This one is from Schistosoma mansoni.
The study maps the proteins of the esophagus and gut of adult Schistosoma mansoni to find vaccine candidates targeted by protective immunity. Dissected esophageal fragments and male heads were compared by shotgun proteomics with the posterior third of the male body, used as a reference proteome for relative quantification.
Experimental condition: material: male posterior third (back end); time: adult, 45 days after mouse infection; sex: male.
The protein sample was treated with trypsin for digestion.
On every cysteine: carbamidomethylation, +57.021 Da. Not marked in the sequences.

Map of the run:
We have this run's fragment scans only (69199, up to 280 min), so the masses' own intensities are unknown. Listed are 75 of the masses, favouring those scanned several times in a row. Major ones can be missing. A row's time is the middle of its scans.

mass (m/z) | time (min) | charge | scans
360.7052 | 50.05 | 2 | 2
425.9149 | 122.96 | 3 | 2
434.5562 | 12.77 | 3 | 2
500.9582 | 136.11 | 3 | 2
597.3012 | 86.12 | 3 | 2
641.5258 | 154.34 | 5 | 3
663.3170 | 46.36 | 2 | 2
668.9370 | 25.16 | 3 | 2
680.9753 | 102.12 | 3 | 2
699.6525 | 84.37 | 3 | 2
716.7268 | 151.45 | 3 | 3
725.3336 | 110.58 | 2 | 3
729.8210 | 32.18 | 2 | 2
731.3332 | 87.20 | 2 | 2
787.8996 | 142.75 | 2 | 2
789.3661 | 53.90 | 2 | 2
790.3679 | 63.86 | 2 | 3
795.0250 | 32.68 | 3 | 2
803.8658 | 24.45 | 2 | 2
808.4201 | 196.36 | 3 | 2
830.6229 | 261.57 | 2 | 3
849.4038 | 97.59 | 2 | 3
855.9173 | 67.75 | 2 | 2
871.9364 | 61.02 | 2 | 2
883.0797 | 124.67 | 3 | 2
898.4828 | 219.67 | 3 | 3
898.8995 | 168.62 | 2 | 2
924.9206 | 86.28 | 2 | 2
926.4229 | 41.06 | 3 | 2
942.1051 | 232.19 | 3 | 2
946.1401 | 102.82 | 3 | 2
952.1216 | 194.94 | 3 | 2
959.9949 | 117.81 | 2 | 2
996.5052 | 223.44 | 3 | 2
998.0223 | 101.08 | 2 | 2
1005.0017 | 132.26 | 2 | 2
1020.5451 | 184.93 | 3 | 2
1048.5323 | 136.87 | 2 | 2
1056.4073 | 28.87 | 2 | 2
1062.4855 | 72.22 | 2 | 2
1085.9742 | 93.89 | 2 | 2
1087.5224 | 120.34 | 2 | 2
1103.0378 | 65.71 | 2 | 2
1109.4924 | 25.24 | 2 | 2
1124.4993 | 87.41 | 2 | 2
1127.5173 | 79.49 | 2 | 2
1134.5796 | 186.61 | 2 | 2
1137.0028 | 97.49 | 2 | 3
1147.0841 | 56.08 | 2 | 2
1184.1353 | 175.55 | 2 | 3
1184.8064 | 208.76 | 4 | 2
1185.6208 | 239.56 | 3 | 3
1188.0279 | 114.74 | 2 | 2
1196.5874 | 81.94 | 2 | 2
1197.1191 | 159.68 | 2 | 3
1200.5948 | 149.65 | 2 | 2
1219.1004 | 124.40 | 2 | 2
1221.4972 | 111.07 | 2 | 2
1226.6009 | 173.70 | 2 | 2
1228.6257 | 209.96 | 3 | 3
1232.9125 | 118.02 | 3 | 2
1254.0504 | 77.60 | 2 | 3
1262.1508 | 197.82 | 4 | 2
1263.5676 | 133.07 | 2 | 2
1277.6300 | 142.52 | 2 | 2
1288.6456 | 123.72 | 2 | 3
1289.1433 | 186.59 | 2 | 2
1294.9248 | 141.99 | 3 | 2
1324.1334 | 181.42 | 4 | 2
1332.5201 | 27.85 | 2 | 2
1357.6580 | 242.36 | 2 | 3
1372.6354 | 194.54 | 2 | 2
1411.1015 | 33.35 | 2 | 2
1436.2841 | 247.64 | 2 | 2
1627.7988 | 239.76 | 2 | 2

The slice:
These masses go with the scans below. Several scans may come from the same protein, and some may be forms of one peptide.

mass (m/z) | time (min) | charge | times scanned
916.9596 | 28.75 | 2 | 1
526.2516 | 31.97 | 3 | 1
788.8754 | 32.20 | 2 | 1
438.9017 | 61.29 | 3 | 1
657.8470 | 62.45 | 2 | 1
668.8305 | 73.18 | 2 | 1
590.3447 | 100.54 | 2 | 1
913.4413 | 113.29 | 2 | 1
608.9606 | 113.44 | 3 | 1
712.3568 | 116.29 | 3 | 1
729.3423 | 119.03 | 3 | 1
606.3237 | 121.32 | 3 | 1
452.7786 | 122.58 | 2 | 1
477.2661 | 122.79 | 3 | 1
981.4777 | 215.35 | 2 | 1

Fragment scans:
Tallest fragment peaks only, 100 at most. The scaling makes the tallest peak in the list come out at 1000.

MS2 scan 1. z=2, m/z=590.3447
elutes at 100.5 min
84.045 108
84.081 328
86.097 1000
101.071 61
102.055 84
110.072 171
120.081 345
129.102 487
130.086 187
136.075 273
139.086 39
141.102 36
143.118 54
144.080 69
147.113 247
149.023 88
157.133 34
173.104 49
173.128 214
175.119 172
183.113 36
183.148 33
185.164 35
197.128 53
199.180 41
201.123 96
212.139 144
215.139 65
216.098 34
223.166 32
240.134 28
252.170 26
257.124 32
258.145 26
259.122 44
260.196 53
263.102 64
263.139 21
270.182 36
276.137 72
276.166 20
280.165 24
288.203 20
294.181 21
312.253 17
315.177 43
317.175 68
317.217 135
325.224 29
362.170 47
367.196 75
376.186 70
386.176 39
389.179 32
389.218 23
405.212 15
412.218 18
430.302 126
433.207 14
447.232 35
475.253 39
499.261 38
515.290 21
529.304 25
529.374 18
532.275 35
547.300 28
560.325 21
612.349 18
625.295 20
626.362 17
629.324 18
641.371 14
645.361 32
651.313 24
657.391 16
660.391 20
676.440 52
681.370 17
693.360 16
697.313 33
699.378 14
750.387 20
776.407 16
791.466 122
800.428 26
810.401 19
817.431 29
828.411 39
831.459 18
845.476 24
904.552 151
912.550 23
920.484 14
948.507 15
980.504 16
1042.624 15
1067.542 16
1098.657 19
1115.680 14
Match: M[Oxidation]KLDFVLGLK - 99%
Protein: Small ribosomal subunit protein uS4 (G4VTQ8)
Annotated peaks:
84.081: imm K-NH3
86.097: imm L/I
120.081: imm F
129.102: y1-H2O+
130.086: y1-NH3+
147.113: y1+
212.139: b2-CH4SO+
260.196: y2+
270.182: VLG internal
276.137: b2+
317.217: y3+
325.224: b3-CH4SO+
362.170: DFV internal
376.186: LDF internal
389.218: b3+
430.302: y4+
475.253: LDFV internal
529.374: y5+
651.313: b5+
676.440: y6+
750.387: b6+
791.466: y7+
904.552: y8+
920.484: b8+

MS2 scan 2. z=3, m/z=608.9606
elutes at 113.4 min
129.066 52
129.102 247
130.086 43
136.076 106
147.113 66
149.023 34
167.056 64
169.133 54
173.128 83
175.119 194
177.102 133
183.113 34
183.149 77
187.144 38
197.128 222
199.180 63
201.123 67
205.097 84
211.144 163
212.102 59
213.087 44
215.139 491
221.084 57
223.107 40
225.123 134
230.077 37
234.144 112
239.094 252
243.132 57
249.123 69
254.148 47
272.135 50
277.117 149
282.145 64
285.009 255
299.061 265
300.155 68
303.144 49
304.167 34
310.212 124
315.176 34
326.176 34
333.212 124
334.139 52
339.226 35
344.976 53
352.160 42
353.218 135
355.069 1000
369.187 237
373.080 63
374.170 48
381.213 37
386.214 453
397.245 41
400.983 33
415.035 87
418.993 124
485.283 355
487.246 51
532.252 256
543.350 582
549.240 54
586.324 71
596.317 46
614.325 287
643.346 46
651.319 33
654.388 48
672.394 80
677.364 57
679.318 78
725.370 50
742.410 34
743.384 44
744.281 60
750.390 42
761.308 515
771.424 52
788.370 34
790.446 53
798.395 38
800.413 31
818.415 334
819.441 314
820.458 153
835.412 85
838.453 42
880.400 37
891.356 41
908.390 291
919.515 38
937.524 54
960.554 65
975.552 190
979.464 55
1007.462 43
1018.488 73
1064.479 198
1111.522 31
Match: NDYRPDFVGFEVPNR - 99%
Protein: Hypoxanthine phosphoribosyltransferase (A0A3Q0KJY0)
Annotated peaks:
136.076: imm Y
175.119: y1+
230.077: b2+
272.135: y2-NH3+
304.167: FVG internal
334.139: GFE internal
369.187: y3-NH3+
386.214: y3+
485.283: y4+
532.252: DYRP internal
549.240: b4+
596.317: y5-H2O+
614.325: y5+
743.384: y6-H2O+
798.395: y13++
818.415: y7+
880.400: a7+
891.356: b7-NH3+
908.390: b7+
979.464: a8+
1007.462: b8+
1064.479: b9+

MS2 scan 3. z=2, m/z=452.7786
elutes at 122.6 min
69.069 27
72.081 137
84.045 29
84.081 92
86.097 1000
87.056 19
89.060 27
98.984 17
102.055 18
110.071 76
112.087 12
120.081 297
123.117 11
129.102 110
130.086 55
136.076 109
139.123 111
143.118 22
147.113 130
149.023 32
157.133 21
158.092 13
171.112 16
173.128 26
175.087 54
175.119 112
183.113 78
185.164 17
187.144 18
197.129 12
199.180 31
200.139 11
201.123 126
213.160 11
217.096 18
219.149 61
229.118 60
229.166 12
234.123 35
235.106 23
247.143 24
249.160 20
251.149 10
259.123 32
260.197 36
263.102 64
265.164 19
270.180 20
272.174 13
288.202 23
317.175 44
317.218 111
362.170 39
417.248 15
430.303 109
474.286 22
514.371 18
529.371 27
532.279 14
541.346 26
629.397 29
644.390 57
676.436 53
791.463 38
Compared with scan 1, this peptide measures about 275.13 Da lighter. The peaks in common include scan 1's y1+, y2+, y3+, y4+, y5+, y6+ and y7+.
Match: LDFVLGLK - 99%
Protein: Small ribosomal subunit protein uS4 (G4VTQ8)
Annotated peaks:
72.081: imm V
84.081: imm K-NH3
86.097: imm L/I
120.081: imm F
129.102: y1-H2O+
130.086: y1-NH3+
143.118: LG-CO internal
147.113: y1+
171.112: LG internal
185.164: VL-CO internal
201.123: a2+
213.160: VL internal
219.149: FV-CO internal
229.118: b2+
235.106: DF-CO internal
247.143: FV internal
260.197: y2+
263.102: DF internal
270.180: VLG internal
317.218: y3+
362.170: DFV internal
417.248: FVLG internal
430.303: y4+
529.371: y5+
676.436: y6+
791.463: y7+

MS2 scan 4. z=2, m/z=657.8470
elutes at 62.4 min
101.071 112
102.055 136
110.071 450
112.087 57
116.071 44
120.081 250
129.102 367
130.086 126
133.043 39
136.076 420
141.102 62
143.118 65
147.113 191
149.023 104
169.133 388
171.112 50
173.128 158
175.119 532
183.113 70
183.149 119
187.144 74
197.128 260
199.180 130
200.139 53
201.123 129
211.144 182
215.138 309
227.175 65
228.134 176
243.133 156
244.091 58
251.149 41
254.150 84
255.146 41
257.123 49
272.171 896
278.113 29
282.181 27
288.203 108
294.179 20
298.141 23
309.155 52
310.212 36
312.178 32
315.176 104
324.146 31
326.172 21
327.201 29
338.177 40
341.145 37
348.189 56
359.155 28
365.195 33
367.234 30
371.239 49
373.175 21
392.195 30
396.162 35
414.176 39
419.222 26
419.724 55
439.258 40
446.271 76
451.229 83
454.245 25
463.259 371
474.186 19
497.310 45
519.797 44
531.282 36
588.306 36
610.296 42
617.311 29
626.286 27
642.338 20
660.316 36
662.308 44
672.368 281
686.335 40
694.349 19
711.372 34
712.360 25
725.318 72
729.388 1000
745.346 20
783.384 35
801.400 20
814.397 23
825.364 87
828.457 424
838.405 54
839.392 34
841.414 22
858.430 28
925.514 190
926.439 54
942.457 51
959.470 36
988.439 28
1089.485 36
Match: ELLTLDDKDPR - 98%
Protein: Small ribosomal subunit protein uS4 (G4VTQ8)
Annotated peaks:
102.055: a1+
112.087: imm R-NH3
175.119: y1+
215.138: a2+
243.133: b2+
255.146: y2-NH3+
272.171: y2+
359.155: DDK internal
373.175: y6++
439.258: b4-H2O+
745.346: y6+
858.430: y7+
942.457: y8-NH3+
959.470: y8+

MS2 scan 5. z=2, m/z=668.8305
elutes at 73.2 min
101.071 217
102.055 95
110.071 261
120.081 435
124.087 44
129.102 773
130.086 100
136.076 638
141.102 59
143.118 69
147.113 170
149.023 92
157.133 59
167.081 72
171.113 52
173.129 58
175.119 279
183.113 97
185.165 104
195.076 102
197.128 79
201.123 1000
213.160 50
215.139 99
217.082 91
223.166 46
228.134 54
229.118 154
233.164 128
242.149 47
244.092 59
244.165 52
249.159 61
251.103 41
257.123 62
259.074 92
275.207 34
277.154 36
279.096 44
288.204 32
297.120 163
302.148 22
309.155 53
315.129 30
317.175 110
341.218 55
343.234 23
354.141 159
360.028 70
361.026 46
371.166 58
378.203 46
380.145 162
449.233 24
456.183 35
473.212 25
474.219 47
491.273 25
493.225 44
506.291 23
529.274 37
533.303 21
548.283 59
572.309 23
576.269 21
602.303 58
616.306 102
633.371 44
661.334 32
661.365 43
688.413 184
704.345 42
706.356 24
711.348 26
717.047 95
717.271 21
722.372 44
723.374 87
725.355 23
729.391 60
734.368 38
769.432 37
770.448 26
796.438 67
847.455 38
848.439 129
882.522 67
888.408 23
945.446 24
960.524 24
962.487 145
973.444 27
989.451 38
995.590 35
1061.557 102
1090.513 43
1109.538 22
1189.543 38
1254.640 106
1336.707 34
Match: QM[Oxidation]VNCPGFLVR - 98%
Protein: Small ribosomal subunit protein uS4 (G4VTQ8)
Annotated peaks:
101.071: a1+
120.081: imm F
175.119: y1+
259.074: b2-NH3+
688.413: y6+
848.439: y7+
962.487: y8+
1061.557: y9+

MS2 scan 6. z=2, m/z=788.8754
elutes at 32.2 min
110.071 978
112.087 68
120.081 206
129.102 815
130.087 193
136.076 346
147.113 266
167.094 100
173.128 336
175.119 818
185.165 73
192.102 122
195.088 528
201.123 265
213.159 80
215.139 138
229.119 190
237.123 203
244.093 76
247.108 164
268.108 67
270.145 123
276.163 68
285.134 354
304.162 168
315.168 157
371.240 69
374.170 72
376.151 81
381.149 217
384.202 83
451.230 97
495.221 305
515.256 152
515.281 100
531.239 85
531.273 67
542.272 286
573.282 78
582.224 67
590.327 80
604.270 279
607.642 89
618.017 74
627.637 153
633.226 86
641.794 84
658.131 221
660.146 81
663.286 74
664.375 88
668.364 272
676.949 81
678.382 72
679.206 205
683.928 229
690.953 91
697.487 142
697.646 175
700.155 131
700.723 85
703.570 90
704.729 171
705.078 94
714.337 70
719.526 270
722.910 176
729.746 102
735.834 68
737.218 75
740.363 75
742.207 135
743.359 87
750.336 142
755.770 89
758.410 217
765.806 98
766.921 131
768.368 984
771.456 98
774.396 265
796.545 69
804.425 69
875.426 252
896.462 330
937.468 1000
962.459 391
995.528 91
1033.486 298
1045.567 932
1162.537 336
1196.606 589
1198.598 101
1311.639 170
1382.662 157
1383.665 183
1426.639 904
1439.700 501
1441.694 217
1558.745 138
Match: HGADGGSVKPEFYGR - 99%
Protein: 1-phosphatidylinositol-5-phosphate 4-kinase (A0A5K4FBY6)
Annotated peaks:
110.071: imm H
112.087: imm R-NH3
120.081: imm F
136.076: imm Y
167.094: a2+
175.119: y1+
195.088: b2+
244.093: GAD internal
374.170: PEF internal
381.149: b4+
542.272: y4+
582.224: b7+
663.286: b8-H2O+
768.368: y6+
896.462: y7+
995.528: y8+
1196.606: y11+
1311.639: y12+
1382.662: y13+
1383.665: y13+ isotope
1439.700: y14+

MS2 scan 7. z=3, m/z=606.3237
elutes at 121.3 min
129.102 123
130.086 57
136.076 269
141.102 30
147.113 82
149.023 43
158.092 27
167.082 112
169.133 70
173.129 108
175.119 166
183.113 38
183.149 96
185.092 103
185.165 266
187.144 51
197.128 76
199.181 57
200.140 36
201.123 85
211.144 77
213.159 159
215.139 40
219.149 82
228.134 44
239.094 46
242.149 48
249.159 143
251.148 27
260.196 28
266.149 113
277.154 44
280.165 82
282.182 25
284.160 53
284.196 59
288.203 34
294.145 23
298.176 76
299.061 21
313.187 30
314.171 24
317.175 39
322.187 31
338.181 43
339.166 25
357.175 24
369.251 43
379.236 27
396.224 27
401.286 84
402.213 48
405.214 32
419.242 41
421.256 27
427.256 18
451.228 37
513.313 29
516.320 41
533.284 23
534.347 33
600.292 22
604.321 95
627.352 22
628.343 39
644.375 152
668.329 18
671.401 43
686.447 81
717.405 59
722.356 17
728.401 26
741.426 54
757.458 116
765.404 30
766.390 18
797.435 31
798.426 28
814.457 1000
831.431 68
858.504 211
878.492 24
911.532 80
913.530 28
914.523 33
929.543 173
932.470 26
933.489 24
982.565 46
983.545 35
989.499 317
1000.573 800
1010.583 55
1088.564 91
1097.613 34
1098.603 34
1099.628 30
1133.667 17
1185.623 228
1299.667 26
Match: YLQINPVGTCHLVFR - 99%
Protein: Oxysterol-binding protein (A0A3Q0KGG0)
Annotated peaks:
136.076: imm Y
158.092: y1-NH3+
175.119: y1+
249.159: a2+
277.154: b2+
322.187: y2+
405.214: b3+
421.256: y3+
534.347: y4+
671.401: y5+
831.431: y6+
932.470: y7+
989.499: y8+
1088.564: y9+
1185.623: y10+
1299.667: y11+
Probably co-isolated: IPSVPIANPFR, charge 2, m/z 605.85; its peaks: b2+ 211.144, b3+ 298.176, y3+ 419.242, y4+ 533.284, y5+ 604.321, y6+ 717.405, y7+ 814.457, y8+ 913.530, y10+ 1097.613

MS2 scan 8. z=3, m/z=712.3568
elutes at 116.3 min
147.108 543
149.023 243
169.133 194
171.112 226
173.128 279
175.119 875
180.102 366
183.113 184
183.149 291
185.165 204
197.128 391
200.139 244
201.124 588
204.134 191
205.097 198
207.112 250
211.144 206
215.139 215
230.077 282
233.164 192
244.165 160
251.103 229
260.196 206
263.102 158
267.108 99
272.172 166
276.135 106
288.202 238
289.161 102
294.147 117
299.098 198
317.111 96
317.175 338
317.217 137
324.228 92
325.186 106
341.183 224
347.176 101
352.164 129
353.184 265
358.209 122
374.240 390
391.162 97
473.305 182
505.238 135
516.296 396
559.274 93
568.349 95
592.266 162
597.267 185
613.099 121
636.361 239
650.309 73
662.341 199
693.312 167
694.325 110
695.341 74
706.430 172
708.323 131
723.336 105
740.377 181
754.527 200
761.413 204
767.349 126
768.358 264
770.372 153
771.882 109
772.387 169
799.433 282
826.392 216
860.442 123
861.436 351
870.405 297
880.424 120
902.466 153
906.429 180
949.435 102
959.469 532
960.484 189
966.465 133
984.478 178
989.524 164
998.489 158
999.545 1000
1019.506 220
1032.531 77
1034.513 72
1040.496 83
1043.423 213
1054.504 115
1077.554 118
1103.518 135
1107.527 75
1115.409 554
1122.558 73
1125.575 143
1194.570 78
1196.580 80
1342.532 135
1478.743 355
Match: AAFGFVPSVGVHYMIHQM[Oxidation]K - 90%
Protein: Mitochondrial chaperone BCS1 (A0A3Q0KII2)
Annotated peaks:
294.147: y2+
347.176: b4+
358.209: y3-CH4SO+
559.274: y4+
771.882: y13++
772.387: y13++ isotope
902.466: y7-CH4SO+
949.435: y7-NH3+
966.465: y7+
1032.531: b11+
1103.518: y8+
Probably co-isolated: DNSFCYYVGGLK, charge 2, m/z 711.82; its peaks: b2+ 230.077, y2+ 260.196, b3+ 317.111, y4+ 374.240, y7+ 799.433, y8+ 959.469

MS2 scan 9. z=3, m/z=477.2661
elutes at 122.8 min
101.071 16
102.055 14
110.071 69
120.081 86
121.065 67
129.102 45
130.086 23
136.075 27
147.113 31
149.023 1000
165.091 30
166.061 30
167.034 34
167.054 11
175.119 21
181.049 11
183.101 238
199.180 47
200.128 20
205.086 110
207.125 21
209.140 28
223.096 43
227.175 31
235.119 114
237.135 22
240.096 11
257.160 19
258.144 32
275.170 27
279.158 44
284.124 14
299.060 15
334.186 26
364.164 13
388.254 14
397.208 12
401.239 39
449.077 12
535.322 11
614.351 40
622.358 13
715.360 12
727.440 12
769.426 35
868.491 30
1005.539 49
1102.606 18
Match: EVVPHVFSFLQK - 99%
Protein: MICOS complex subunit MIC13 (A0AA82N7Y4)
Annotated peaks:
101.071: imm Q
102.055: a1+
110.071: imm H
120.081: imm F
129.102: y1-H2O+
130.086: y1-NH3+
147.113: y1+
257.160: y2-H2O+
258.144: y2-NH3+
275.170: y2+
388.254: y3+
535.322: y4+
622.358: y5+
769.426: y6+
868.491: y7+
1005.539: y8+
1102.606: y9+

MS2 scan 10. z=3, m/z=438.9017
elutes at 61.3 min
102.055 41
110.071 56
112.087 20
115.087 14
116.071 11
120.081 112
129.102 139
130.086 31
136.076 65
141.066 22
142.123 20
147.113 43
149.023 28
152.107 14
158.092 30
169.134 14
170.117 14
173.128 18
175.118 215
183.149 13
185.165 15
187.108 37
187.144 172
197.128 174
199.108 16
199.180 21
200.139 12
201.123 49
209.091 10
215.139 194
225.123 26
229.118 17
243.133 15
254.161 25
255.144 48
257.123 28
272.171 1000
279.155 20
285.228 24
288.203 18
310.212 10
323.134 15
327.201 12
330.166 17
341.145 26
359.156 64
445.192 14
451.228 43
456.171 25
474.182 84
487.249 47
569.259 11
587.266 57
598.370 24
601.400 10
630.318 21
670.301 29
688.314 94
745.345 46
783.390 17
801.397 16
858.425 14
The same neutral mass as scan 4, in a different charge state. Shared peaks include that scan's b2+, y1+, y2+, y6+ and y7+.
Match: ELLTLDDKDPR - 99%
Protein: Small ribosomal subunit protein uS4 (G4VTQ8)
Annotated peaks:
102.055: a1+
112.087: imm R-NH3
158.092: y1-NH3+
175.118: y1+
201.123: LD-CO internal
215.139: a2+
225.123: b2-H2O+
229.118: LD internal
243.133: b2+
254.161: y2-H2O+
255.144: y2-NH3+
272.171: y2+
330.166: TLD internal
359.156: DDK internal
445.192: TLDD internal
474.182: DDKD internal
630.318: y5+
745.345: y6+
858.425: y7+

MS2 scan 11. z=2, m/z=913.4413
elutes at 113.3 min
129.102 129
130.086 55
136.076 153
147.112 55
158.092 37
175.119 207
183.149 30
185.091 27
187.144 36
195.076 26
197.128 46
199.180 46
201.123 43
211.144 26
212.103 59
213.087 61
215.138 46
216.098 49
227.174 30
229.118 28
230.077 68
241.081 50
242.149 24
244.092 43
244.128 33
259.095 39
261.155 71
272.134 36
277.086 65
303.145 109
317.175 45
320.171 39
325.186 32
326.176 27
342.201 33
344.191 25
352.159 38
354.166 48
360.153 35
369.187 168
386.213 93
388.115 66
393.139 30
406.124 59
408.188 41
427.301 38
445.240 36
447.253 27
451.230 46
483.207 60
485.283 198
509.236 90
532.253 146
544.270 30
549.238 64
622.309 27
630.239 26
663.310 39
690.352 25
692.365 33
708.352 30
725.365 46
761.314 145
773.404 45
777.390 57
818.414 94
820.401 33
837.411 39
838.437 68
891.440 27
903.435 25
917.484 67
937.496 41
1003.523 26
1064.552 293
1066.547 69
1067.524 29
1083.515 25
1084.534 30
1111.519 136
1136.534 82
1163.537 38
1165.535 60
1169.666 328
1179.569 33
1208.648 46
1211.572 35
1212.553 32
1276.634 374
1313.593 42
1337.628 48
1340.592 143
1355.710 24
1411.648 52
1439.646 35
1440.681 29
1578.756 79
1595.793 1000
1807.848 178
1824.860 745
Match: NDYRPDFVGFEVPNR isolated at M+1 - 99%
Protein: Hypoxanthine phosphoribosyltransferase (A0A3Q0KJY0)
Annotated peaks:
136.076: imm Y
158.092: y1-NH3+
175.119: y1+
185.091: PD-CO internal
197.128: VP internal
201.123: EV-CO internal
212.103: PN internal
213.087: PD internal
229.118: EV internal
230.077: b2+
272.134: y2-NH3+
320.171: YR internal
360.153: PDF internal
369.187: y3-NH3+
386.213: y3+
393.139: b3+
451.230: FVGF internal
485.283: y4+
532.253: DYRP internal
549.238: b4+
663.310: PDFVGF internal
708.352: y12-NH3++
761.314: b6+
818.414: y7+
917.484: y8+
1064.552: y9+
1179.569: y10+
1276.634: y11+
1340.592: b11+
1439.646: b12+
1578.756: y13-NH3+
1595.793: y13+
1824.860: precursor+

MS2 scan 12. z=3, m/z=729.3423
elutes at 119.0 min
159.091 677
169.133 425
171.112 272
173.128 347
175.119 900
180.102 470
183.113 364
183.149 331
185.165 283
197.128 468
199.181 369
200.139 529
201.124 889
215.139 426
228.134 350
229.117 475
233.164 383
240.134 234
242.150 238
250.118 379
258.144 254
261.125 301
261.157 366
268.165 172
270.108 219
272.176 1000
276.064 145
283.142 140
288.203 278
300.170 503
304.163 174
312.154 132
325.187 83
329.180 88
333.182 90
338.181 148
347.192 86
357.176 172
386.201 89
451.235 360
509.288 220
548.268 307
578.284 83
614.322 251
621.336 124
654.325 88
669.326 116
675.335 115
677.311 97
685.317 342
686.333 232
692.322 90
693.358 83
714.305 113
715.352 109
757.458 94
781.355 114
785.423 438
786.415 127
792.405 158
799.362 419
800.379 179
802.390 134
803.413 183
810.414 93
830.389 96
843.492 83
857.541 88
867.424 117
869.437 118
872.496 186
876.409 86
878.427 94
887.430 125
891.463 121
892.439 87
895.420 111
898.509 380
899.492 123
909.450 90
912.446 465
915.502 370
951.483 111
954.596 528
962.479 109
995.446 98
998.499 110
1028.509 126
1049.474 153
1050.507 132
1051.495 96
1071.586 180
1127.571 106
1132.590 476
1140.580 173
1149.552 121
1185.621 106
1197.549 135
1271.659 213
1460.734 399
Match: LWIDNSGEMDIINHNTGEK - 90%
Protein: Oxysterol-binding protein (A0A3Q0KGG0)
Annotated peaks:
159.091: imm W
258.144: y2-H2O+
272.176: a2+
300.170: b2+
333.182: y3+
548.268: y5+
685.317: y6+
692.322: y12-NH3++
781.355: y7-H2O+
799.362: y7+
895.420: y8-NH3+
912.446: y8+
1140.580: y10+

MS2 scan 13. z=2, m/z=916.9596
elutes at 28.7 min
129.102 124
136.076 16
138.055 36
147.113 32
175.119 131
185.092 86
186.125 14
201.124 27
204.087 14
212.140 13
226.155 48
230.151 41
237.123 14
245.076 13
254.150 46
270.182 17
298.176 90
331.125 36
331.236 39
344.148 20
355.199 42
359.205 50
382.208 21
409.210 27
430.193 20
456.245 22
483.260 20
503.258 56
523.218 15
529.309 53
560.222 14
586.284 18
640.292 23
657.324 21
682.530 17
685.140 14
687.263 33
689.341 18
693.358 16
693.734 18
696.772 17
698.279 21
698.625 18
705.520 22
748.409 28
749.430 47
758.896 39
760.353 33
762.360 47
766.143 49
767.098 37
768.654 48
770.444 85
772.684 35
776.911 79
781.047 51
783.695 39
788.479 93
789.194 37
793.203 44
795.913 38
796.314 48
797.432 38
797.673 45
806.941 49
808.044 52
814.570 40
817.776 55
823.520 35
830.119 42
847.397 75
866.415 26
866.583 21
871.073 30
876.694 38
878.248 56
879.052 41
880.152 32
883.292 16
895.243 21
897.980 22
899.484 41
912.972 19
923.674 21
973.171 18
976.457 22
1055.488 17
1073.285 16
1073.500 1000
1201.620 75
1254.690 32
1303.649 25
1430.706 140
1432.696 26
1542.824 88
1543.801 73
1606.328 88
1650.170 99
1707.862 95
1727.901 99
Match: no reliable match

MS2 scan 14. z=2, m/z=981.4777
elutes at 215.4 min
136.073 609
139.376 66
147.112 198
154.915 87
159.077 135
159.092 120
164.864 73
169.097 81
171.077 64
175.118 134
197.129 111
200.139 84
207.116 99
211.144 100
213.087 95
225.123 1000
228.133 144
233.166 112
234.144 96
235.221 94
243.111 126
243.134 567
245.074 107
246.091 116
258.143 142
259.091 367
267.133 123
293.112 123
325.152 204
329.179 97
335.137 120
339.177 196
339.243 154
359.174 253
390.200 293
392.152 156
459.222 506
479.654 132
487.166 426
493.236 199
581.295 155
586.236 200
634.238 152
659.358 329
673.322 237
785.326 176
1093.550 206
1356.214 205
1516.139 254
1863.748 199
Match: unidentified

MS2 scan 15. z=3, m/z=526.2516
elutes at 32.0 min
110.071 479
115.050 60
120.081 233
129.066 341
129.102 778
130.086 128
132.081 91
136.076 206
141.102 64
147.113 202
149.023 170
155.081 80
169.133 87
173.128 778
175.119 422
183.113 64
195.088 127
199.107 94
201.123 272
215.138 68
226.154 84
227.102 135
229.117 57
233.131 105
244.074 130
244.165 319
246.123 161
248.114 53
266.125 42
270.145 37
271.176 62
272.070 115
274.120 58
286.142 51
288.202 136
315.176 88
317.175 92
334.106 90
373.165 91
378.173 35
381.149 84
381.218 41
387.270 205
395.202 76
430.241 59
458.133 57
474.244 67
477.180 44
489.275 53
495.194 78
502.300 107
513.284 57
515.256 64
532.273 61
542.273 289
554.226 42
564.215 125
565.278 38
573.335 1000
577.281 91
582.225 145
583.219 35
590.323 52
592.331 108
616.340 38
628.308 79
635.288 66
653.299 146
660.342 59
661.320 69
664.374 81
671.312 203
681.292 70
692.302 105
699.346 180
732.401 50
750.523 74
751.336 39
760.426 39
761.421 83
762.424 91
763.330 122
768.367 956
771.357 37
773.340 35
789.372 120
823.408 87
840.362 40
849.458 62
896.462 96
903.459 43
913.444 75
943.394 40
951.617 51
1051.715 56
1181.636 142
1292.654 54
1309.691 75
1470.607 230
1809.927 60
Same neutral mass as scan 6, in a different charge state and at about the same time. The peaks in common include that scan's b2+, b4+, b7+, y1+, y4+, y6+ and y7+.
Match: HGADGGSVKPEFYGR - 90%
Protein: 1-phosphatidylinositol-5-phosphate 4-kinase (A0A5K4FBY6)
Annotated peaks:
110.071: imm H
120.081: imm F
136.076: imm Y
175.119: y1+
195.088: b2+
248.114: b3-H2O+
266.125: b3+
378.173: y3-NH3+
381.149: b4+
395.202: y3+
477.180: b6-H2O+
495.194: b6+
542.273: y4+
564.215: b7-H2O+
582.225: b7+
653.299: y5-H2O+
671.312: y5+
681.292: b8+
751.336: y6-NH3+
768.367: y6+
896.462: y7+

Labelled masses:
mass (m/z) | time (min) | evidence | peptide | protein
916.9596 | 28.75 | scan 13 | unlabelled | -
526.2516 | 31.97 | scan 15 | HGADGGSVKPEFYGR | 1-phosphatidylinositol-5-phosphate 4-kinase (A0A5K4FBY6)
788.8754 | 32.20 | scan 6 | HGADGGSVKPEFYGR | 1-phosphatidylinositol-5-phosphate 4-kinase (A0A5K4FBY6)
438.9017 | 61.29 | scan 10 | ELLTLDDKDPR | Small ribosomal subunit protein uS4 (G4VTQ8)
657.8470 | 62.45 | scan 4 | ELLTLDDKDPR | Small ribosomal subunit protein uS4 (G4VTQ8)
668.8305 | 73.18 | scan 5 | QM[Oxidation]VNCPGFLVR | Small ribosomal subunit protein uS4 (G4VTQ8)
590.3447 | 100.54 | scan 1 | M[Oxidation]KLDFVLGLK | Small ribosomal subunit protein uS4 (G4VTQ8)
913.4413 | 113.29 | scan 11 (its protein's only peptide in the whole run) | NDYRPDFVGFEVPNR isolated at M+1 | Hypoxanthine phosphoribosyltransferase (A0A3Q0KJY0) (rests on one peptide)
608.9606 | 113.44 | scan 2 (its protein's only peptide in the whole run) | NDYRPDFVGFEVPNR | Hypoxanthine phosphoribosyltransferase (A0A3Q0KJY0) (rests on one peptide)
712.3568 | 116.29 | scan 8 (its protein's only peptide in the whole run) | AAFGFVPSVGVHYMIHQM[Oxidation]K | Mitochondrial chaperone BCS1 (A0A3Q0KII2) (rests on one peptide)
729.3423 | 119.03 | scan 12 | LWIDNSGEMDIINHNTGEK | Oxysterol-binding protein (A0A3Q0KGG0)
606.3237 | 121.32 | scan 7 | YLQINPVGTCHLVFR | Oxysterol-binding protein (A0A3Q0KGG0)
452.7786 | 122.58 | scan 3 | LDFVLGLK | Small ribosomal subunit protein uS4 (G4VTQ8)
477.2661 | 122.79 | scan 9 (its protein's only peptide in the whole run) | EVVPHVFSFLQK | MICOS complex subunit MIC13 (A0AA82N7Y4) (rests on one peptide)
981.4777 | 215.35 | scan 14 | unlabelled | -

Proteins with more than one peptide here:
- Scans 1, 3, 4, 5 and 10: 4 peptides of Small ribosomal subunit protein uS4 (G4VTQ8). These scans cover residues 58-68, 91-100 and 139-149 of its 192 residues.
- Scans 7 and 12: 2 peptides of Oxysterol-binding protein (A0A3Q0KGG0). These scans cover residues 678-692 and 715-733 of its 962 residues.